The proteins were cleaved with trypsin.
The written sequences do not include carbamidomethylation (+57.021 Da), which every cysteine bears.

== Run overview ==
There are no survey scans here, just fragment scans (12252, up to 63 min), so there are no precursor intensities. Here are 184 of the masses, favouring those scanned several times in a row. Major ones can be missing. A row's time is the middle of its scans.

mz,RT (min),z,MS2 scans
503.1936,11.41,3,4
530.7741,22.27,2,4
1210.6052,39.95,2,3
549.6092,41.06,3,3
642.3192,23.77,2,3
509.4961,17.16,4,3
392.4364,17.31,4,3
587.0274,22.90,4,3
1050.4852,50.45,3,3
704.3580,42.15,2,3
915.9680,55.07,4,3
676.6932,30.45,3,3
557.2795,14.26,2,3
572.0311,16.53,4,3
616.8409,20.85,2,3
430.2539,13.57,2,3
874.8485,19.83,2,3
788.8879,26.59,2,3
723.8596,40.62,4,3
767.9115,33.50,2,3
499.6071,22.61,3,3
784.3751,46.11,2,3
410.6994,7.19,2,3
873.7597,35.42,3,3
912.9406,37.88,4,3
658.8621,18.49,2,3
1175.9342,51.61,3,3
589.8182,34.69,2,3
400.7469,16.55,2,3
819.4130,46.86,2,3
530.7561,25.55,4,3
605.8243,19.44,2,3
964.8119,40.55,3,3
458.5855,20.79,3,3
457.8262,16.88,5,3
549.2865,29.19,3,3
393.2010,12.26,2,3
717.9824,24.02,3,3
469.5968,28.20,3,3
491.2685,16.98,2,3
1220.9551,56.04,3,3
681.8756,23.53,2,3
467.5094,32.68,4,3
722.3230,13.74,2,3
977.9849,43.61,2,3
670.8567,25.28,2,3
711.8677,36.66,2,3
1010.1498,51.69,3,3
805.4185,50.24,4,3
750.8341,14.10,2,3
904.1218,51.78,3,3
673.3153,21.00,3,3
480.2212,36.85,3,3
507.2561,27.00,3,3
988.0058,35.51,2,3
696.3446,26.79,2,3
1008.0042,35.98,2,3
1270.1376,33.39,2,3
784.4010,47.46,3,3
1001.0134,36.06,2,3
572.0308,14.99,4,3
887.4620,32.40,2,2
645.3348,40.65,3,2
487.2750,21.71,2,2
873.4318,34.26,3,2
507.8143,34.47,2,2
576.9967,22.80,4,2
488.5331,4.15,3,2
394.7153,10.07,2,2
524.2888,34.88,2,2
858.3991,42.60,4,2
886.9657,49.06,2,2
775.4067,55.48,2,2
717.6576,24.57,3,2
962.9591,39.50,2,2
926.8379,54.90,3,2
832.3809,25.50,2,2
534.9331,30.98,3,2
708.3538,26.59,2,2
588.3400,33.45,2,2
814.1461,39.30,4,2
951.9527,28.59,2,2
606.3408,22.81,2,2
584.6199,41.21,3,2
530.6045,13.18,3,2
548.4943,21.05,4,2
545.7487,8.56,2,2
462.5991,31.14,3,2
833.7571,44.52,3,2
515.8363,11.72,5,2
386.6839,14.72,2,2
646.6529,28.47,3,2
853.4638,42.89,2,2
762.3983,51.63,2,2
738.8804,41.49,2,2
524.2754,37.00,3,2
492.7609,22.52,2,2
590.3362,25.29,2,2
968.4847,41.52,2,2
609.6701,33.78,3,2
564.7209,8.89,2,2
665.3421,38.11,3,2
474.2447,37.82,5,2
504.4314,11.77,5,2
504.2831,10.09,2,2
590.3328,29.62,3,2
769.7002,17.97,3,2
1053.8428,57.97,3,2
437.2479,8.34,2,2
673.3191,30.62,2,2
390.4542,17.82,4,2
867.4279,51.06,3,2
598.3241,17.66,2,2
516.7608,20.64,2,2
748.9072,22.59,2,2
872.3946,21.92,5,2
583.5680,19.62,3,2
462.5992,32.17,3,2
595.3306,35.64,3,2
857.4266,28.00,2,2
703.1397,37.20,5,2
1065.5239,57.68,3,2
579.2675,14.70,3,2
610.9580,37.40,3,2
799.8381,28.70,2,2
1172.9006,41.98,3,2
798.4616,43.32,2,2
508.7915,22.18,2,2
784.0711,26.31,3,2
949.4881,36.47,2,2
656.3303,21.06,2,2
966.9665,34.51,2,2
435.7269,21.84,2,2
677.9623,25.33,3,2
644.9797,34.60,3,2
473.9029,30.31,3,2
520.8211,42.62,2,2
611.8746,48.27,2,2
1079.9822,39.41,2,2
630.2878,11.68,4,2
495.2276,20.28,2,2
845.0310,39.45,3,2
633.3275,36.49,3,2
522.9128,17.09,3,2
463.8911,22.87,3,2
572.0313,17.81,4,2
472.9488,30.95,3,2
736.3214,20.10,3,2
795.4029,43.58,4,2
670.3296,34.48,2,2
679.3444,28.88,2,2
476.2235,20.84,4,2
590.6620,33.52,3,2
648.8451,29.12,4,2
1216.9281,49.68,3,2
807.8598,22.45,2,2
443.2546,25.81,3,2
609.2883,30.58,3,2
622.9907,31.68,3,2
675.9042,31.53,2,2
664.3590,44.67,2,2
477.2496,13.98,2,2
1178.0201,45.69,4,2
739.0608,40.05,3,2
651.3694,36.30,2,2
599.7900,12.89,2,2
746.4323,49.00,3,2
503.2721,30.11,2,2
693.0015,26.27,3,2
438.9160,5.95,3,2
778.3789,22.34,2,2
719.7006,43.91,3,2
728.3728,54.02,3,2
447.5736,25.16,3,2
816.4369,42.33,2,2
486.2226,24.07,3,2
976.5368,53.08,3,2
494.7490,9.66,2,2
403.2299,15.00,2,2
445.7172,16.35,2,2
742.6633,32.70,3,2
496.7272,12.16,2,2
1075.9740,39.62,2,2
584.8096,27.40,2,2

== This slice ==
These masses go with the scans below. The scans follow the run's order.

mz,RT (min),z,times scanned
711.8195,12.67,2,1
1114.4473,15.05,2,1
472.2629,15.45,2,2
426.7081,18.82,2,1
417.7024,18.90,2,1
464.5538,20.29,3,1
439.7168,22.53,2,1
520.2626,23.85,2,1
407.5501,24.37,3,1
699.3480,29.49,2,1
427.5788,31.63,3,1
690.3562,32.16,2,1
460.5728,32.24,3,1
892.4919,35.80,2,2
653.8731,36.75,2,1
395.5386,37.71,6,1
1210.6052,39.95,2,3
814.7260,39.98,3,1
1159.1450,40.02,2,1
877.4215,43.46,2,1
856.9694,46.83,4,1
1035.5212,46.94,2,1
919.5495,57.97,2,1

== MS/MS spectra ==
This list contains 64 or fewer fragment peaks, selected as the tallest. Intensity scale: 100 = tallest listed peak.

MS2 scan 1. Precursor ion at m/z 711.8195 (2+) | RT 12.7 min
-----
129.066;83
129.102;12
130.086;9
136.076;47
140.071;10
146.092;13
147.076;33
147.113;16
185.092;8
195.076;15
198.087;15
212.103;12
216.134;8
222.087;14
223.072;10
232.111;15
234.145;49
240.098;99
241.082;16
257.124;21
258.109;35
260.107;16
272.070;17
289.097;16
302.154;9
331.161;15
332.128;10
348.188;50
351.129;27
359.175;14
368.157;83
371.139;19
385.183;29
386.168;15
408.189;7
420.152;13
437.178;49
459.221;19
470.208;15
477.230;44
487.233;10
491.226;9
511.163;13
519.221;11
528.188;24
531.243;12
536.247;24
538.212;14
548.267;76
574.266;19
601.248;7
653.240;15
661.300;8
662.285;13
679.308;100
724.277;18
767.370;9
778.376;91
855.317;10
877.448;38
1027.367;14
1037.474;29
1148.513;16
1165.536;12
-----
Peak annotations: y1+ +K at 147.113; y2+ +S at 234.145; y3+ +N at 348.188; y4+ +E at 477.230; y5+ +A at 548.267; y6+ +M at 679.308; y7+ +V at 778.376; y8+ +V at 877.448; y9+ +C at 1037.474; y10+ +Q at 1165.536; b2+ +EQ at 258.109; b3+ +Q at 386.168; y1-H2O+ at 129.102; y1-NH3+ at 130.086; y2-H2O+ at 216.134; y3-NH3+ at 331.161; y4-H2O+ at 459.221; y5-NH3+ at 531.243; y6-H2O+ at 661.300; y6-NH3+ at 662.285; y10-NH3+ at 1148.513; y10-H2O++ at 574.266; b2-H2O+ at 240.098; b2-NH3+ at 241.082; b3-H2O+ at 368.157; b4-H2O+ at 528.188; int. CV-CO at 232.111; int. QQ at 257.124; int. CV at 260.107; int. QC at 289.097; int. VMA at 302.154; int. MAE at 332.128; int. CVV at 359.175; int. QCVV at 487.233
ID: EQQCVVMAENSK (prob. 0.99)

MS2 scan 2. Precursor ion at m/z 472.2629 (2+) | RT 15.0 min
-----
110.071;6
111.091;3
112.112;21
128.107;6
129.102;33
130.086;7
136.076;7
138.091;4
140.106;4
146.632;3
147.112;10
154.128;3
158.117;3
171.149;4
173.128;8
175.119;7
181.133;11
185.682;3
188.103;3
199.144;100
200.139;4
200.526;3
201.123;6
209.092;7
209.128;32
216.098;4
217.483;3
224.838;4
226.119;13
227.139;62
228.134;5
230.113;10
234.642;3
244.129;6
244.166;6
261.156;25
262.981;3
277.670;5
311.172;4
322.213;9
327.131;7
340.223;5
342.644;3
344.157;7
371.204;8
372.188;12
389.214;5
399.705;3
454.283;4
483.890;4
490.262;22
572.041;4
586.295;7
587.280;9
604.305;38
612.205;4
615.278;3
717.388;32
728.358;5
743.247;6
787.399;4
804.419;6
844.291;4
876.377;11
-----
Peak annotations: y1+ +K at 147.112; y2+ +N at 261.156; y3+ +Q at 389.214; y4+ +T at 490.262; y5+ +N at 604.305; y6+ +I at 717.388; y7+ +S at 804.419; b1+ +(+26.02)-L at 140.106; b2+ +S at 227.139; b3+ +I at 340.223; y1-H2O+ at 129.102; y1-NH3+ at 130.086; y2-NH3+ at 244.129; y3-H2O+ at 371.204; y3-NH3+ at 372.188; y5-H2O+ at 586.295; y5-NH3+ at 587.280; y7-NH3+ at 787.399; b2-H2O+ at 209.128; b3-H2O+ at 322.213; a1+ at 112.112; a2+ at 199.144; int. SI-CO at 173.128; int. NT-CO at 188.103; int. IN-CO at 200.139; int. SI at 201.123; int. NT at 216.098; int. IN at 228.134; int. TQ at 230.113; int. NTQ at 344.157
ID: (+26.02)-LSINTQNK (prob. 0.85)

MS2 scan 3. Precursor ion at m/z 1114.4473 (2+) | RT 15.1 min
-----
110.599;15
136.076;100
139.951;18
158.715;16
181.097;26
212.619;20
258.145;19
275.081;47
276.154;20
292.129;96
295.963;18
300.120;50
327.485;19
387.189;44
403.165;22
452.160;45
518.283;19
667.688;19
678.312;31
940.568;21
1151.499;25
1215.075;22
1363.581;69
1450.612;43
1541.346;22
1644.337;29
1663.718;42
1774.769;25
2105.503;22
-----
Peak annotations: y2+ +EK at 276.154; y4+ +IE at 518.283; y5+ +C at 678.312; y10+ at 1151.499; y12+ +PD at 1363.581; y13+ +S at 1450.612; b2+ +YQ at 292.129; b3+ +C at 452.160; y2-H2O+ at 258.145; y3-H2O+ at 387.189; int. CN at 275.081; int. PDS at 300.120; int. CIE at 403.165; immonium Y at 136.076
ID: YQCNPDSPDSNSANCIEEK (prob. 0.90)

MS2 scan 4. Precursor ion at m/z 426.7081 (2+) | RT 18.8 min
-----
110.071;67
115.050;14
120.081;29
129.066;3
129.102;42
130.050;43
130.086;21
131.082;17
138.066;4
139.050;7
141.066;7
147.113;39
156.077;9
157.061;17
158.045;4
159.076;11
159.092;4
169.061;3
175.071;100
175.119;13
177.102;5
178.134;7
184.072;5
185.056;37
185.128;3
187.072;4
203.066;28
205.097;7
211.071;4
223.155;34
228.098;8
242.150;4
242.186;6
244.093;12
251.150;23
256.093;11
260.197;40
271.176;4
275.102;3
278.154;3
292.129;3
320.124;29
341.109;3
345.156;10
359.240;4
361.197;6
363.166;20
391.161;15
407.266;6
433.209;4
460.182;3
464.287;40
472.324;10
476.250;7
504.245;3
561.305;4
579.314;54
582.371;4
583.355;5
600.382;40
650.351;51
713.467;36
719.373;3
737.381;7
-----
Peak annotations: y1+ +K at 147.113; y2+ +L at 260.197; y3+ +F at 407.266; y4+ +G at 464.287; y5+ +D at 579.314; y6+ +A at 650.351; y7+ +S at 737.381; b2+ +DS at 203.066; y1-H2O+ at 129.102; y1-NH3+ at 130.086; y2-H2O+ at 242.186; y5-H2O+ at 561.305; y7-H2O+ at 719.373; b2-H2O+ at 185.056; b3-H2O+ at 256.093; a2+ at 175.071; int. SA-CO at 131.082; int. SA-H2O at 141.066; int. SA at 159.076; int. GF-CO at 177.102; int. AD at 187.072; int. GF at 205.097; int. ADG at 244.093; int. DGF at 320.124; int. ADGF at 391.161; int. DGFL at 433.209; immonium F at 120.081
ID: DSADGFLK (prob. 0.99)

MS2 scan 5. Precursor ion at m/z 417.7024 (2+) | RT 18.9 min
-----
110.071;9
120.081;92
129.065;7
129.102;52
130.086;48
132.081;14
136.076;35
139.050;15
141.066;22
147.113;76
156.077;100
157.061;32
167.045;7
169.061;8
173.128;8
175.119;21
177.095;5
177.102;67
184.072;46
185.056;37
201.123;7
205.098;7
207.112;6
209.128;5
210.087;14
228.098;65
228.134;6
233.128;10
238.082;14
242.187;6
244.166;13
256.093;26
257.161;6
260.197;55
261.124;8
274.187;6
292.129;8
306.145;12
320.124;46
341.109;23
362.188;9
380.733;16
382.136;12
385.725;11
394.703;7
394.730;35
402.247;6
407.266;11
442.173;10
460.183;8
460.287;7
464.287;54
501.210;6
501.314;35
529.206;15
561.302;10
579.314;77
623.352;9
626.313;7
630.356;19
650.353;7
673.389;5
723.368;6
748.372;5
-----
Relative to scan 4, the neutral mass is about 18.01 Da lighter. Recurring here: scan 4's y1+, y2+, y3+, y4+, y5+ and y6+. Moved by the same mass: scan 4's b2+ to 185.056.
Peak annotations: y1+ +K at 147.113; y2+ +L at 260.197; y3+ +F at 407.266; y4+ +G at 464.287; y5+ +D at 579.314; y6+ +A at 650.353; b2+ +DS(-18.01) at 185.056; b3+ +A at 256.093; y1-H2O+ at 129.102; y1-NH3+ at 130.086; y2-H2O+ at 242.187; y5-H2O+ at 561.302; b2-H2O+ at 167.045; b3-H2O+ at 238.082; a2+ at 157.061; a3+ at 228.098; int. S(-18.01)A at 141.066; int. GF-CO at 177.102; int. GF at 205.098; int. DGF at 320.124; immonium F at 120.081
ID: DS(-18.01)ADGFLK (prob. 0.60); else D(-18.01)SADGFLK (prob. 0.30)
Too few site-determining ions to place the modification firmly.

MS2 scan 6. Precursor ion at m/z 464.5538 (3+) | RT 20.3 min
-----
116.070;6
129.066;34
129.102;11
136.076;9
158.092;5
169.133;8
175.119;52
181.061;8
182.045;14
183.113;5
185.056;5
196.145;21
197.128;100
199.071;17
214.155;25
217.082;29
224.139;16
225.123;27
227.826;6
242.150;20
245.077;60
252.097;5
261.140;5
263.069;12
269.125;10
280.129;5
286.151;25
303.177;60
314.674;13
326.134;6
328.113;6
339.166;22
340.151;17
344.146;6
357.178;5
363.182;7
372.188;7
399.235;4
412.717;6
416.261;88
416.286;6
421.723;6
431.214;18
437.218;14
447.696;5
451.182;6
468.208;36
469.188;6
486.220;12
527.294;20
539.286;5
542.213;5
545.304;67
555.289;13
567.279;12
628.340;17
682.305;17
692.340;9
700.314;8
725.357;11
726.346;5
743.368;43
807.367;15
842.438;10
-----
Peak annotations: y1+ +R at 175.119; y2+ +Q at 303.177; y3+ +L at 416.261; y4+ +E at 545.304; y5+ +M(+15.99) at 692.340; y6+ +D at 807.367; b2+ +QI at 242.150; b3+ +D at 357.178; b4+ +E at 486.220; b6+ +VD at 700.314; y1-NH3+ at 158.092; y2-NH3+ at 286.151; y3-NH3+ at 399.235; y4-H2O+ at 527.294; y5-CH4SO+ at 628.340; y6-CH4SO+ at 743.368; y7-CH4SO+ at 842.438; b2-H2O+ at 224.139; b2-NH3+ at 225.123; b3-H2O+ at 339.166; b3-NH3+ at 340.151; b4-H2O+ at 468.208; b4-NH3+ at 469.188; b5-H2O+ at 567.279; b6-H2O+ at 682.305; a2+ at 214.155; int. DE-CO at 217.082; int. DE at 245.077; int. DM(+15.99) at 263.069; int. DEV-H2O at 326.134; int. DEV at 344.146
ID: QIDEVDM(+15.99)ELQR (prob. 0.99)

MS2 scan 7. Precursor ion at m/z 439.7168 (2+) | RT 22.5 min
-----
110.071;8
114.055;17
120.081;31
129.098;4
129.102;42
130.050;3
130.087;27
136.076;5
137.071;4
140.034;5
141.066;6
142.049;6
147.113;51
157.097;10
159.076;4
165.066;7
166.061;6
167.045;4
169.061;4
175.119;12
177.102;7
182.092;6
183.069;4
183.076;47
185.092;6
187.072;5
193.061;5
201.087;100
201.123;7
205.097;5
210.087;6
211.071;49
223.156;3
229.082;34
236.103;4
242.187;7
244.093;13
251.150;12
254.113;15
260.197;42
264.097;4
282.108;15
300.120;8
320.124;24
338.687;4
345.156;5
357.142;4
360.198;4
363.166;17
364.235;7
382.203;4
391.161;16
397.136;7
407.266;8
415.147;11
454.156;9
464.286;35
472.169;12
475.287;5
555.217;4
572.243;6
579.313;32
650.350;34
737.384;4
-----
Compared with scan 4, this peptide measures about 26.02 Da heavier. Recurring here: that scan's y1+, y2+, y3+, y4+, y5+, y6+ and y7+. Shifted by that mass: that scan's b2+ to 229.082.
Peak annotations: y1+ +K at 147.113; y2+ +L at 260.197; y3+ +F at 407.266; y4+ +G at 464.286; y5+ +D at 579.313; y6+ +A at 650.350; y7+ +S at 737.384; b1+ +(+26.02)-D at 142.049; b2+ +S at 229.082; b3+ +A at 300.120; b4+ +D at 415.147; b5+ +G at 472.169; y1-H2O+ at 129.102; y1-NH3+ at 130.087; y2-H2O+ at 242.187; b2-H2O+ at 211.071; b3-H2O+ at 282.108; b4-H2O+ at 397.136; b5-H2O+ at 454.156; a1+ at 114.055; a2+ at 201.087; int. SA-H2O at 141.066; int. SA at 159.076; int. GF-CO at 177.102; int. AD at 187.072; int. GF at 205.097; int. ADG at 244.093; int. DGF at 320.124; int. ADGF at 391.161; immonium F at 120.081
ID: (+26.02)-DSADGFLK (prob. 0.90)

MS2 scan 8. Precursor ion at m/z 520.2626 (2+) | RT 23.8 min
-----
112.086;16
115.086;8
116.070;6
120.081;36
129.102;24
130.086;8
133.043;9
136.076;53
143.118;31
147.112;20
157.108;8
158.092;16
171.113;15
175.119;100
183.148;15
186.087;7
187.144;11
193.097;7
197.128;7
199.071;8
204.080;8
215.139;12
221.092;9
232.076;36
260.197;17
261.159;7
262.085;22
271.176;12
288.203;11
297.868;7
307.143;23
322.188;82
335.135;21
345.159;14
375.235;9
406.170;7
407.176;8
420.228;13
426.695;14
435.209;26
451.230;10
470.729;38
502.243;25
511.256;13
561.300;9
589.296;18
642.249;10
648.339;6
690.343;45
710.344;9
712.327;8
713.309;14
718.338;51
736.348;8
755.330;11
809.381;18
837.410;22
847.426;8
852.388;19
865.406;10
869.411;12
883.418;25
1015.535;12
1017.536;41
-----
Peak annotations: y1+ +R at 175.119; y2+ +F at 322.188; y3+ +E at 451.230; y7+ at 869.411; y7++ at 435.209; y8++ +A at 470.729; b2+ +VA at 171.113; b6+ at 589.296; b7+ +E at 718.338; b8+ +F at 865.406; y1-H2O+ at 157.108; y1-NH3+ at 158.092; y5-NH3+ at 642.249; y6-NH3+ at 755.330; y7-NH3+ at 852.388; y7-NH3++ at 426.695; a2+ at 143.118; a6+ at 561.300; a7+ at 690.343; a8+ at 837.410; p-H2O++ at 511.256; immonium R-NH3 at 112.086; immonium F at 120.081
ID: VAPLGEEFR with a sodium ion in place of a proton (+21.982 Da) (unlocalised) (prob. 0.90)

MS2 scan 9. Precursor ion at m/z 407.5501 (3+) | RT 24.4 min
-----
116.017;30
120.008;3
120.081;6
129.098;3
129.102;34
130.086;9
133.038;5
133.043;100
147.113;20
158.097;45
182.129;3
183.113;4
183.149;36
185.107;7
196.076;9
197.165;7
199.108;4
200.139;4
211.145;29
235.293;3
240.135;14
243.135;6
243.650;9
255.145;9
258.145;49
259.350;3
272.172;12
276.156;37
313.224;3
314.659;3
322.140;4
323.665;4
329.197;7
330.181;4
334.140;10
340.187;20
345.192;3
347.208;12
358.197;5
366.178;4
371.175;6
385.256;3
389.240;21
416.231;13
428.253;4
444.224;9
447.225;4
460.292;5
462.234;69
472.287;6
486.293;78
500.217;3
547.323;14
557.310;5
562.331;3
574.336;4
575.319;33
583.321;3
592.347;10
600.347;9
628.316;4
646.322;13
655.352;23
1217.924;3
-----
Peak annotations: y1+ +K at 147.113; y2+ +E at 276.156; y3+ +L at 389.240; y4+ +P at 486.293; y4++ at 243.650; y5+ +C at 646.322; y5++ at 323.665; b2+ +KA at 200.139; b3+ +F at 347.208; b4+ +D at 462.234; b5+ +I at 575.319; y1-H2O+ at 129.102; y1-NH3+ at 130.086; y2-H2O+ at 258.145; y5-H2O+ at 628.316; y5-H2O++ at 314.659; b2-H2O+ at 182.129; b2-NH3+ at 183.113; b3-H2O+ at 329.197; b3-NH3+ at 330.181; b4-H2O+ at 444.224; b5-H2O+ at 557.310; a5+ at 547.323; int. PL-CO at 183.149; int. PL at 211.145; int. LE at 243.135; int. AFD at 334.140; int. PLE at 340.187; int. ICP at 371.175; int. AFDI at 447.225; int. CPLE at 500.217; immonium F at 120.081; immonium C(cam) at 133.043
ID: KAFDICPLEK (prob. 0.99)

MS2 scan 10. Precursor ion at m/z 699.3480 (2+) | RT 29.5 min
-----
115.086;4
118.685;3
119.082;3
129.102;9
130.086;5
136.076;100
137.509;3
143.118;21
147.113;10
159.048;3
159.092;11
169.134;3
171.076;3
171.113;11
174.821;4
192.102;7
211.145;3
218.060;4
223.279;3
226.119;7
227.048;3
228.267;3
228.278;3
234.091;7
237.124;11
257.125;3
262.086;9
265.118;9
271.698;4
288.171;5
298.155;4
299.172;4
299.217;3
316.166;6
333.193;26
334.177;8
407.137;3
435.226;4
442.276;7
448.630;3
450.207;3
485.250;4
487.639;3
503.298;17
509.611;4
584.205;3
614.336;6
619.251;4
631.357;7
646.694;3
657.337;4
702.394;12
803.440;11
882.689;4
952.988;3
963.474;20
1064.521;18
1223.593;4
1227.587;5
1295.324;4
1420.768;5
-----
Peak annotations: y1+ +K at 147.113; y2+ +W at 333.193; y4+ +GI at 503.298; y5+ +Q at 631.357; y6+ +A at 702.394; y7+ +T at 803.440; y8+ +C at 963.474; y9+ +T at 1064.521; y10+ +Y at 1227.587; b2+ +GL at 171.113; b3+ +Y at 334.177; b4+ +T at 435.226; y1-H2O+ at 129.102; y1-NH3+ at 130.086; y5-NH3+ at 614.336; b3-H2O+ at 316.166; a2+ at 143.118; int. TC-CO at 234.091; int. YT-CO at 237.124; int. AQG at 257.125; int. TC at 262.086; int. YT at 265.118; int. QGI at 299.172; int. QGIW at 485.250; immonium Y at 136.076; immonium W at 159.092
ID: GLYTCTAQGIWK (prob. 0.99)

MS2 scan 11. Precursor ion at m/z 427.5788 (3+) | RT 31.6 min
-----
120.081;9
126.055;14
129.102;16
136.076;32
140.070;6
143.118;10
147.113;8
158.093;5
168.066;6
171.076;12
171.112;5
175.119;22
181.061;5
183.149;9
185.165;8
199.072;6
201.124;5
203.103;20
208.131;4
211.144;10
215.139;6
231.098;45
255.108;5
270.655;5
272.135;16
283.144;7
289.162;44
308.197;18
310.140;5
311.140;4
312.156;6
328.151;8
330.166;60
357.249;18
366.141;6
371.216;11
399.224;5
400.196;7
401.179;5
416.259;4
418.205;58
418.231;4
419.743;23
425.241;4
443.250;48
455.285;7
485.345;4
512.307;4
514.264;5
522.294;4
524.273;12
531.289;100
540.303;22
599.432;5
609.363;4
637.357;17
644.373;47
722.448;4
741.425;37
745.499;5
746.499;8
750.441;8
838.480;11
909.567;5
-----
Peak annotations: y1+ +R at 175.119; y2+ +N at 289.162; y3+ +E at 418.205; y4+ +I at 531.289; y5+ +L at 644.373; y6+ +P at 741.425; y6++ at 371.216; y7+ +P at 838.480; y7++ at 419.743; b2+ +TE at 231.098; b3+ +V at 330.166; b4+ +I at 443.250; b5+ +P at 540.303; b6+ +P at 637.357; b7+ +L at 750.441; y1-NH3+ at 158.093; y2-NH3+ at 272.135; y3-H2O+ at 400.196; y3-NH3+ at 401.179; y4-NH3+ at 514.264; b3-H2O+ at 312.156; b4-H2O+ at 425.241; b5-H2O+ at 522.294; a2+ at 203.103; a5+ at 512.307; a6+ at 609.363; a7+ at 722.448; int. IP-CO at 183.149; int. IP at 211.144; int. IPP at 308.197
ID: TEVIPPLIENR (prob. 0.99)

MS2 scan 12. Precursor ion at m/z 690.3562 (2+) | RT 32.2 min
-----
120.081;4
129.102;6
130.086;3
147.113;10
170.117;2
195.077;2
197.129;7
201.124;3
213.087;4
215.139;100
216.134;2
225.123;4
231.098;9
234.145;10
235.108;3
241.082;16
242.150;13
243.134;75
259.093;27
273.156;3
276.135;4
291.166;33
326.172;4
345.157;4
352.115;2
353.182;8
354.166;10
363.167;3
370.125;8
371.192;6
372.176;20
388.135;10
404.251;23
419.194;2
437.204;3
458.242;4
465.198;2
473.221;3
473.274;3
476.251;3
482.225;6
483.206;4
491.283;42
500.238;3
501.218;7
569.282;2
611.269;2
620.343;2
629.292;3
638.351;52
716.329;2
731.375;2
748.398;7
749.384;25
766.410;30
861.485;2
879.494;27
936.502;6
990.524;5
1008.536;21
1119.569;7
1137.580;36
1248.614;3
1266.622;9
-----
Peak annotations: y1+ +K at 147.113; y2+ +S at 234.145; y3+ +G at 291.166; y4+ +L at 404.251; y5+ +S at 491.283; y6+ +F at 638.351; y7+ +Q at 766.410; y8+ +L at 879.494; y9+ +E at 1008.536; y10+ +E at 1137.580; y11+ +E at 1266.622; b2+ +LE at 243.134; b3+ +E at 372.176; b4+ +E at 501.218; y1-H2O+ at 129.102; y1-NH3+ at 130.086; y2-H2O+ at 216.134; y3-H2O+ at 273.156; y5-H2O+ at 473.274; y6-H2O+ at 620.343; y7-H2O+ at 748.398; y7-NH3+ at 749.384; y8-H2O+ at 861.485; y9-H2O+ at 990.524; y10-H2O+ at 1119.569; y11-H2O+ at 1248.614; b2-H2O+ at 225.123; b3-H2O+ at 354.166; b4-H2O+ at 483.206; a2+ at 215.139; a4+ at 473.221; int. SL at 201.124; int. EE-CO at 231.098; int. FS at 235.108; int. EE-H2O at 241.082; int. LQ at 242.150; int. EE at 259.093; int. QF at 276.135; int. QFS-H2O at 345.157; int. ELQ-H2O at 353.182; int. QFS at 363.167; int. EEE-H2O at 370.125; int. ELQ at 371.192; int. EEE at 388.135; int. LQFS at 476.251; int. EELQ at 500.238; immonium F at 120.081
ID: LEEELQFSLGSK (prob. 0.99)

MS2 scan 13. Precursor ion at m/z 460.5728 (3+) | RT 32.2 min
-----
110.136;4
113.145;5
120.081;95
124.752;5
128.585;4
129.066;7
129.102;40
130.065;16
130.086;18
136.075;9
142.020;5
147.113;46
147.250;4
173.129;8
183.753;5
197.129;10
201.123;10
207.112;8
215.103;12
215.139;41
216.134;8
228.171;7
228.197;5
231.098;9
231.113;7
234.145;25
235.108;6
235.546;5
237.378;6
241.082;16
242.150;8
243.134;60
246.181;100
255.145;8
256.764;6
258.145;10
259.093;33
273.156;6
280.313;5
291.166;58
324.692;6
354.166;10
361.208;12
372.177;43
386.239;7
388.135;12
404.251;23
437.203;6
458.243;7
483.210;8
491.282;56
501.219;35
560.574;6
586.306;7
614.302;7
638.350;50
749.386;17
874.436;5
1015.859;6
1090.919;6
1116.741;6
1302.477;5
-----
The same neutral mass as scan 12, in a different charge state and at about the same time. Recurring here: that scan's b3+, b4+, y1+, y2+, y3+, y4+, y5+ and y6+.
Peak annotations: y1+ +K at 147.113; y2+ +S at 234.145; y3+ +G at 291.166; y4+ +L at 404.251; y5+ +S at 491.282; y6+ +F at 638.350; b2+ +LE at 243.134; b3+ +E at 372.177; b4+ +E at 501.219; b5+ +L at 614.302; y1-H2O+ at 129.102; y1-NH3+ at 130.086; y2-H2O+ at 216.134; y3-H2O+ at 273.156; y4-H2O+ at 386.239; y7-NH3+ at 749.386; b3-H2O+ at 354.166; b4-H2O+ at 483.210; a2+ at 215.139; a5+ at 586.306; int. SL-CO at 173.129; int. SL at 201.123; int. FS-CO at 207.112; int. EE-CO at 231.098; int. FS at 235.108; int. EE-H2O at 241.082; int. LQ at 242.150; int. SLG at 258.145; int. EE at 259.093; int. EEE at 388.135; immonium F at 120.081
ID: LEEELQFSLGSK (prob. 0.99)

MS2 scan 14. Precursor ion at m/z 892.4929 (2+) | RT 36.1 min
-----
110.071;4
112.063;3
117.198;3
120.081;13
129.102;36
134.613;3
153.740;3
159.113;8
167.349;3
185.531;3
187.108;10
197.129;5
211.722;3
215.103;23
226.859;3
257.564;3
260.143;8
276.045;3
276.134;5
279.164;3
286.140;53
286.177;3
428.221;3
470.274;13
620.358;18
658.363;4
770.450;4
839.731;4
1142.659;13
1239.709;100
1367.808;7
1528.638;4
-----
Peak annotations: y4+ at 470.274; y10+ at 1142.659; y11+ +P at 1239.709; y11++ at 620.358; y12+ +K at 1367.808; b2+ +DV at 215.103; b3+ +A at 286.140; a2+ at 187.108; int. MK at 260.143
ID: DVAMKPPSVYLLPPTR (prob. 0.90)

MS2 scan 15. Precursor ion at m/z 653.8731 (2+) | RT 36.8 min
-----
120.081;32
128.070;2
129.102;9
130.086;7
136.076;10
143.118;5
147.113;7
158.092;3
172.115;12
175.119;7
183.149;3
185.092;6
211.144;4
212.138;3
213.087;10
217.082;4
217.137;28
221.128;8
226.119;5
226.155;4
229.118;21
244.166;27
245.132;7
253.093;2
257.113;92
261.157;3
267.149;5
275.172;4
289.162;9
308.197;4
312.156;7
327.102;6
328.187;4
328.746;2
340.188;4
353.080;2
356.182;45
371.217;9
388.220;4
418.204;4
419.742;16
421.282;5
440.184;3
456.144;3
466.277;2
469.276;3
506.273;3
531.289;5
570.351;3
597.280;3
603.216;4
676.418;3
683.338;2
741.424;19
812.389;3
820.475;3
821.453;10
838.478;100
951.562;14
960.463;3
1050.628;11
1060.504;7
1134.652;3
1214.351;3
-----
Relative to scan 11, the neutral mass is about 26.02 Da heavier. Shared peaks include that scan's y1+, y2+, y3+, y4+, y6+, y6++, y7+ and y7++. Moved by the same mass: scan 11's b2+ to 257.113, b3+ to 356.182.
Peak annotations: y1+ +R at 175.119; y2+ +N at 289.162; y3+ +E at 418.204; y4+ +I at 531.289; y6+ +PL at 741.424; y6++ at 371.217; y7+ +P at 838.478; y7++ at 419.742; y8+ +I at 951.562; y9+ +V at 1050.628; b1+ +(+26.02)-T at 128.070; b2+ +E at 257.113; b3+ +V at 356.182; y1-NH3+ at 158.092; y7-H2O+ at 820.475; y7-NH3+ at 821.453; a2+ at 229.118; a3+ at 328.187; int. IP-CO at 183.149; int. IP at 211.144; int. IPP at 308.197; int. IPPL at 421.282
ID: (+26.02)-TEVIPPLIENR (prob. 0.85)

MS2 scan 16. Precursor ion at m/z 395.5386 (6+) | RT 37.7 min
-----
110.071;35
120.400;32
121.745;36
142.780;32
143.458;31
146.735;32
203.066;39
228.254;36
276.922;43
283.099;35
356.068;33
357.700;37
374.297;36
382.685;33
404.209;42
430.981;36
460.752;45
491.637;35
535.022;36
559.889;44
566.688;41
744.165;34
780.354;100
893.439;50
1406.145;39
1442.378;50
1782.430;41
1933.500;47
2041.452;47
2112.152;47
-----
Peak annotations: y7++ at 404.209; y8++ +L at 460.752; b7+ at 780.354; b8+ +L at 893.439; immonium H at 110.071
ID: AVEHLDDLPGALSELSDLHAHK as its M+1 isotope (prob. 0.60)

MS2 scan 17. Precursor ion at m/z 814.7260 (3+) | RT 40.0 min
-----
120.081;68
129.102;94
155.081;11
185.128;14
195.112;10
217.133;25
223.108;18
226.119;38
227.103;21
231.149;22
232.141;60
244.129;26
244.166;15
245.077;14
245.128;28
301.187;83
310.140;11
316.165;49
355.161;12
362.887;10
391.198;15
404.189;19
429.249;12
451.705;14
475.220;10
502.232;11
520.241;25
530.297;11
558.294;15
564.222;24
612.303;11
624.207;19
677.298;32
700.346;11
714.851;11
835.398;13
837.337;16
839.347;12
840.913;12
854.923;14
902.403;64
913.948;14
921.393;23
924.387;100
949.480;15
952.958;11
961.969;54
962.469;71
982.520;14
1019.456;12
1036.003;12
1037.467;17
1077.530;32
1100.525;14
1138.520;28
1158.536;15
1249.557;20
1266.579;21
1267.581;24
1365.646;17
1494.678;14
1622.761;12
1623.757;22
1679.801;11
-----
Peak annotations: no ion series assigned
ID: not identified

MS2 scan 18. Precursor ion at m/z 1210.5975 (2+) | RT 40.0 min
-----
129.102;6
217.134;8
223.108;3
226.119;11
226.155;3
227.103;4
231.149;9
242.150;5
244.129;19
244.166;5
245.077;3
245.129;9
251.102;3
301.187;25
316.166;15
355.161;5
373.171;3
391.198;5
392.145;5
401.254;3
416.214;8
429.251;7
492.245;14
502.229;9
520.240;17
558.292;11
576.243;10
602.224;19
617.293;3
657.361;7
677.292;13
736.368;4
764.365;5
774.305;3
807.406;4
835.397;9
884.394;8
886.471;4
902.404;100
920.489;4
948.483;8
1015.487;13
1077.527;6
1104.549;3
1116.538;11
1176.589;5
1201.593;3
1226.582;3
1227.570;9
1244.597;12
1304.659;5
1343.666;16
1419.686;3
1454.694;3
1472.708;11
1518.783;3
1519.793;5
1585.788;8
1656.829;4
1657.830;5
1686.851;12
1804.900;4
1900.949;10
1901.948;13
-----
Peak annotations: y2+ +PK at 244.166; y3+ +G at 301.187; y4+ +D at 416.214; y5+ +C at 576.243; y6+ +T at 677.292; y8+ +PQ at 902.404; y9+ +L at 1015.487; y10+ +T at 1116.538; y11+ +Q at 1244.597; y12+ +V at 1343.666; y13+ +E at 1472.708; y14+ +L at 1585.788; y15+ +A at 1656.829; y17+ +PF at 1900.949; b2+ +KD at 244.129; b3+ +E at 373.171; b4+ +F at 520.240; b5+ +P at 617.293; b6+ +F at 764.365; b7+ +A at 835.397; b8+ +L at 948.483; b9+ +E at 1077.527; b10+ +V at 1176.589; b11+ +Q at 1304.659; b13+ +TL at 1518.783; y1-H2O+ at 129.102; y2-H2O+ at 226.155; y8-H2O+ at 884.394; y11-H2O+ at 1226.582; y11-NH3+ at 1227.570; y13-H2O+ at 1454.694; b2-H2O+ at 226.119; b2-NH3+ at 227.103; b3-H2O+ at 355.161; b4-H2O+ at 502.229; a4+ at 492.245; a6+ at 736.368; a7+ at 807.406; a8+ at 920.489; p-H2O++ at 1201.593; int. FP-CO at 217.134; int. DE at 245.077; int. FP at 245.129; int. PFA at 316.166; int. DEF at 392.145; int. PFAL at 429.251; int. PFALE at 558.292; int. PQTCD at 602.224; int. PFALEV at 657.361; b13+ iso1 at 1519.793; y15+ iso1 at 1657.830; y17+ iso1 at 1901.948
ID: KDEFPFALEVQTLPQTCDGPK (prob. 0.99)

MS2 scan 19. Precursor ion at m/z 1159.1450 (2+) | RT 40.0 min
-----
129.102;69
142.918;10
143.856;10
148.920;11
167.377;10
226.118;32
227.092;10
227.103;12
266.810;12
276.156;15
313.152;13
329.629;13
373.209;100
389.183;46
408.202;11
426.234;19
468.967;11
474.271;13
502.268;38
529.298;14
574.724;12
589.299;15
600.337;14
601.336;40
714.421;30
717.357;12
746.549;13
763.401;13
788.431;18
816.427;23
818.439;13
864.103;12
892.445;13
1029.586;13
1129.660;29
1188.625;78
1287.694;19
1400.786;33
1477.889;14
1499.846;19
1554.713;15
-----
Peak annotations: y2+ +EK at 276.156; y3+ +P at 373.209; y5+ +GV at 529.298; y6+ +A at 600.337; y7+ +Y at 763.401; y11+ at 1188.625; y12+ +V at 1287.694; y13+ +L at 1400.786; y14+ +V at 1499.846; b7+ at 818.439; b10+ +VLV at 1129.660; y1-H2O+ at 129.102; int. PSQ at 313.152; int. PQY at 389.183; int. PSQL at 426.234; int. PQYL at 502.268; int. PSQLY at 589.299; int. PQYLV at 601.336; int. PQYLVL at 714.421
ID: TSKPQYLVLVPSQLYAGVPEK (prob. 0.90)

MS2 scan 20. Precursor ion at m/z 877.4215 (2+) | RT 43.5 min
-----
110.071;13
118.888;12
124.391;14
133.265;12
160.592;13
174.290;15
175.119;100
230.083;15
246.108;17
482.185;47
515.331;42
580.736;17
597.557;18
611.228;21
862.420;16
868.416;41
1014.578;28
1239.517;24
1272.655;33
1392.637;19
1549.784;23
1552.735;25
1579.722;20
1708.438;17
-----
Peak annotations: y1+ +R at 175.119; y4+ +QLV at 515.331; y8+ at 1014.578; y10+ +EE at 1272.655; b3+ +SSA at 246.108; b5+ +VD(+21.98) at 482.185; b6+ +E at 611.228; b11+ at 1239.517; b14+ +QLV at 1579.722; y11-NH3+ at 1392.637; p-H2O++ at 868.416
ID: SSAVDEEALWEQLVR + a sodium ion in place of a proton (+21.982 Da) (site open) (prob. 0.40)

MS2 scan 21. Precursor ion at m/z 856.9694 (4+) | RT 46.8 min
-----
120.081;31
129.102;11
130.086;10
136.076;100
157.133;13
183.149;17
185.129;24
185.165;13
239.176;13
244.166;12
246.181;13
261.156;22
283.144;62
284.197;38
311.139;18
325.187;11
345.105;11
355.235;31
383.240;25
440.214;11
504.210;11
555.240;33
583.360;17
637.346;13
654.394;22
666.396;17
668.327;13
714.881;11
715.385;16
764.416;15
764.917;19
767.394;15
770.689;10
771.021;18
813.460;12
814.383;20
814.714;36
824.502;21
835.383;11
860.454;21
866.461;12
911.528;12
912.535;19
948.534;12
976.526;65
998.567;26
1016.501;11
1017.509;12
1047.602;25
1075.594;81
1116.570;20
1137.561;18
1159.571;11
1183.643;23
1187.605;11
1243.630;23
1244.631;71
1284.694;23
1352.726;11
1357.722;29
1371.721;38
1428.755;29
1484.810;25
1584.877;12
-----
Peak annotations: y2+ +VK at 246.181; y3+ +H at 383.240; y5+ +TV at 583.360; y6+ +A at 654.394; y8+ +GL at 824.502; y9+ +S at 911.528; y10+ +S at 998.567; y12+ +GQ at 1183.643; y13+ +T at 1284.694; y14+ +S at 1371.721; y15+ +L at 1484.810; b2+ +YF at 311.139; b5+ +LGR at 637.346; b8+ +PIE at 976.526; b9+ +V at 1075.594; y1-H2O+ at 129.102; y1-NH3+ at 130.086; a2+ at 283.144; a8+ at 948.534; a9+ at 1047.602; int. LA-CO at 157.133; int. LA at 185.129; int. PLN at 325.187; int. NDD at 345.105; int. PLND at 440.214; int. PLNDD at 555.240; int. PLNDDL at 668.327; immonium F at 120.081; immonium Y at 136.076
ID: YFLGRPIEVPLNDDLVVLSTGQSSGLATVHVK (prob. 0.90)

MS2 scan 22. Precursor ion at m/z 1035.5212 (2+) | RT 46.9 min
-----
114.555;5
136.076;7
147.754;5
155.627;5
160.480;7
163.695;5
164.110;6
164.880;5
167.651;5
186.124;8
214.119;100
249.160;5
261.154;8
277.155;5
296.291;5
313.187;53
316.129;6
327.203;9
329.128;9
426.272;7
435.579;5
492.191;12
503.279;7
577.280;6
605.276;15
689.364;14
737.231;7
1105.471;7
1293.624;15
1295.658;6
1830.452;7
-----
Peak annotations: y2+ +NK at 261.154; y4+ +EL at 503.279; y5+ +W at 689.364; y10+ at 1293.624; b2+ +VN at 214.119; b3+ +V at 313.187; b4+ +L at 426.272; a2+ at 186.124; int. LY-CO at 249.160; int. LY at 277.155; int. WE at 316.129; int. NVL at 327.203; int. PAC at 329.128; int. PACY at 492.191; int. PACYL at 605.276; immonium Y at 136.076
ID: VNVLYSTPACYLWELNK (prob. 0.90)

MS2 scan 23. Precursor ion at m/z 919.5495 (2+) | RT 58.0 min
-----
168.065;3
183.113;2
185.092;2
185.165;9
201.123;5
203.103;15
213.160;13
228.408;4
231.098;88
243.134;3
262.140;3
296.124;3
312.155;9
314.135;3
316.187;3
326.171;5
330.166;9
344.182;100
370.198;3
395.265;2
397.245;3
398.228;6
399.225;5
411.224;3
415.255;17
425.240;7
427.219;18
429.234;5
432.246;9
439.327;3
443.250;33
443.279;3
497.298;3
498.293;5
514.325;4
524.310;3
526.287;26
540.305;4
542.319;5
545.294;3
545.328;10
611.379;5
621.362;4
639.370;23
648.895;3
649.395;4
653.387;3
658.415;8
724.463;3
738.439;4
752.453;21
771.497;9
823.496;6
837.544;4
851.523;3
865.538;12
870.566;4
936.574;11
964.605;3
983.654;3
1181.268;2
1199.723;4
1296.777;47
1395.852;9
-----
Peak annotations: y2+ +DK at 262.140; y4+ +AV at 432.246; y5+ +L at 545.328; y6+ +L at 658.415; y7+ +L at 771.497; y8+ +V at 870.566; y9+ +L at 983.654; y11+ +SE at 1199.723; y12+ +P at 1296.777; y12++ at 648.895; y13+ +V at 1395.852; b2+ +TE at 231.098; b3+ +L at 344.182; b4+ +V at 443.250; b5+ +V at 542.319; b6+ +P at 639.370; b3-H2O+ at 326.171; b4-H2O+ at 425.240; b5-H2O+ at 524.310; b6-H2O+ at 621.362; a2+ at 203.103; a3+ at 316.187; a4+ at 415.255; a5+ at 514.325; a6+ at 611.379; int. PS at 185.092; int. LV-CO at 185.165; int. LV at 213.160; int. EL at 243.134; int. PSE-H2O at 296.124; int. SEL-H2O at 312.155; int. PSE at 314.135; int. SEL at 330.166; int. LAVD at 399.225; int. PSEL at 427.219; int. SELV at 429.234; int. LVLL at 439.327; int. PSELV at 526.287; y12++ iso1 at 649.395
ID: TELVVPSELVLLLAVDK (prob. 0.99)

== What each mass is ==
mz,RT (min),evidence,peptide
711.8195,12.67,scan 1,EQQCVVMAENSK
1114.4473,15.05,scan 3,YQCNPDSPDSNSANCIEEK
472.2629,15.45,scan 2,(+26.02)-LSINTQNK
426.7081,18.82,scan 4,DSADGFLK
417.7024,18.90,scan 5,DS(-18.01)ADGFLK (site uncertain)
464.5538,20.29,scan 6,QIDEVDM(+15.99)ELQR
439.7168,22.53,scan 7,(+26.02)-DSADGFLK
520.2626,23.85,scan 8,"VAPLGEEFR, carrying a sodium ion in place of a proton (+21.982 Da) at an undetermined site"
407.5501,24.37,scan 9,KAFDICPLEK
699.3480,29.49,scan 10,GLYTCTAQGIWK
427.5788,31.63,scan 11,TEVIPPLIENR
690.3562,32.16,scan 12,LEEELQFSLGSK
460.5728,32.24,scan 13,LEEELQFSLGSK
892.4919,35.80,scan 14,DVAMKPPSVYLLPPTR
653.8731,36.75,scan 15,(+26.02)-TEVIPPLIENR
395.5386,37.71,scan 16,AVEHLDDLPGALSELSDLHAHK as its M+1 isotope (uncertain)
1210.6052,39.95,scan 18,KDEFPFALEVQTLPQTCDGPK
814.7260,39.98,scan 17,unlabelled
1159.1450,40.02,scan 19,TSKPQYLVLVPSQLYAGVPEK
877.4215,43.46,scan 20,"SSAVDEEALWEQLVR plus a sodium ion in place of a proton (+21.982 Da), site not determined (only a guess)"
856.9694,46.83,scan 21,YFLGRPIEVPLNDDLVVLSTGQSSGLATVHVK
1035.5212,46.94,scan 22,VNVLYSTPACYLWELNK
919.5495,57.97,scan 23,TELVVPSELVLLLAVDK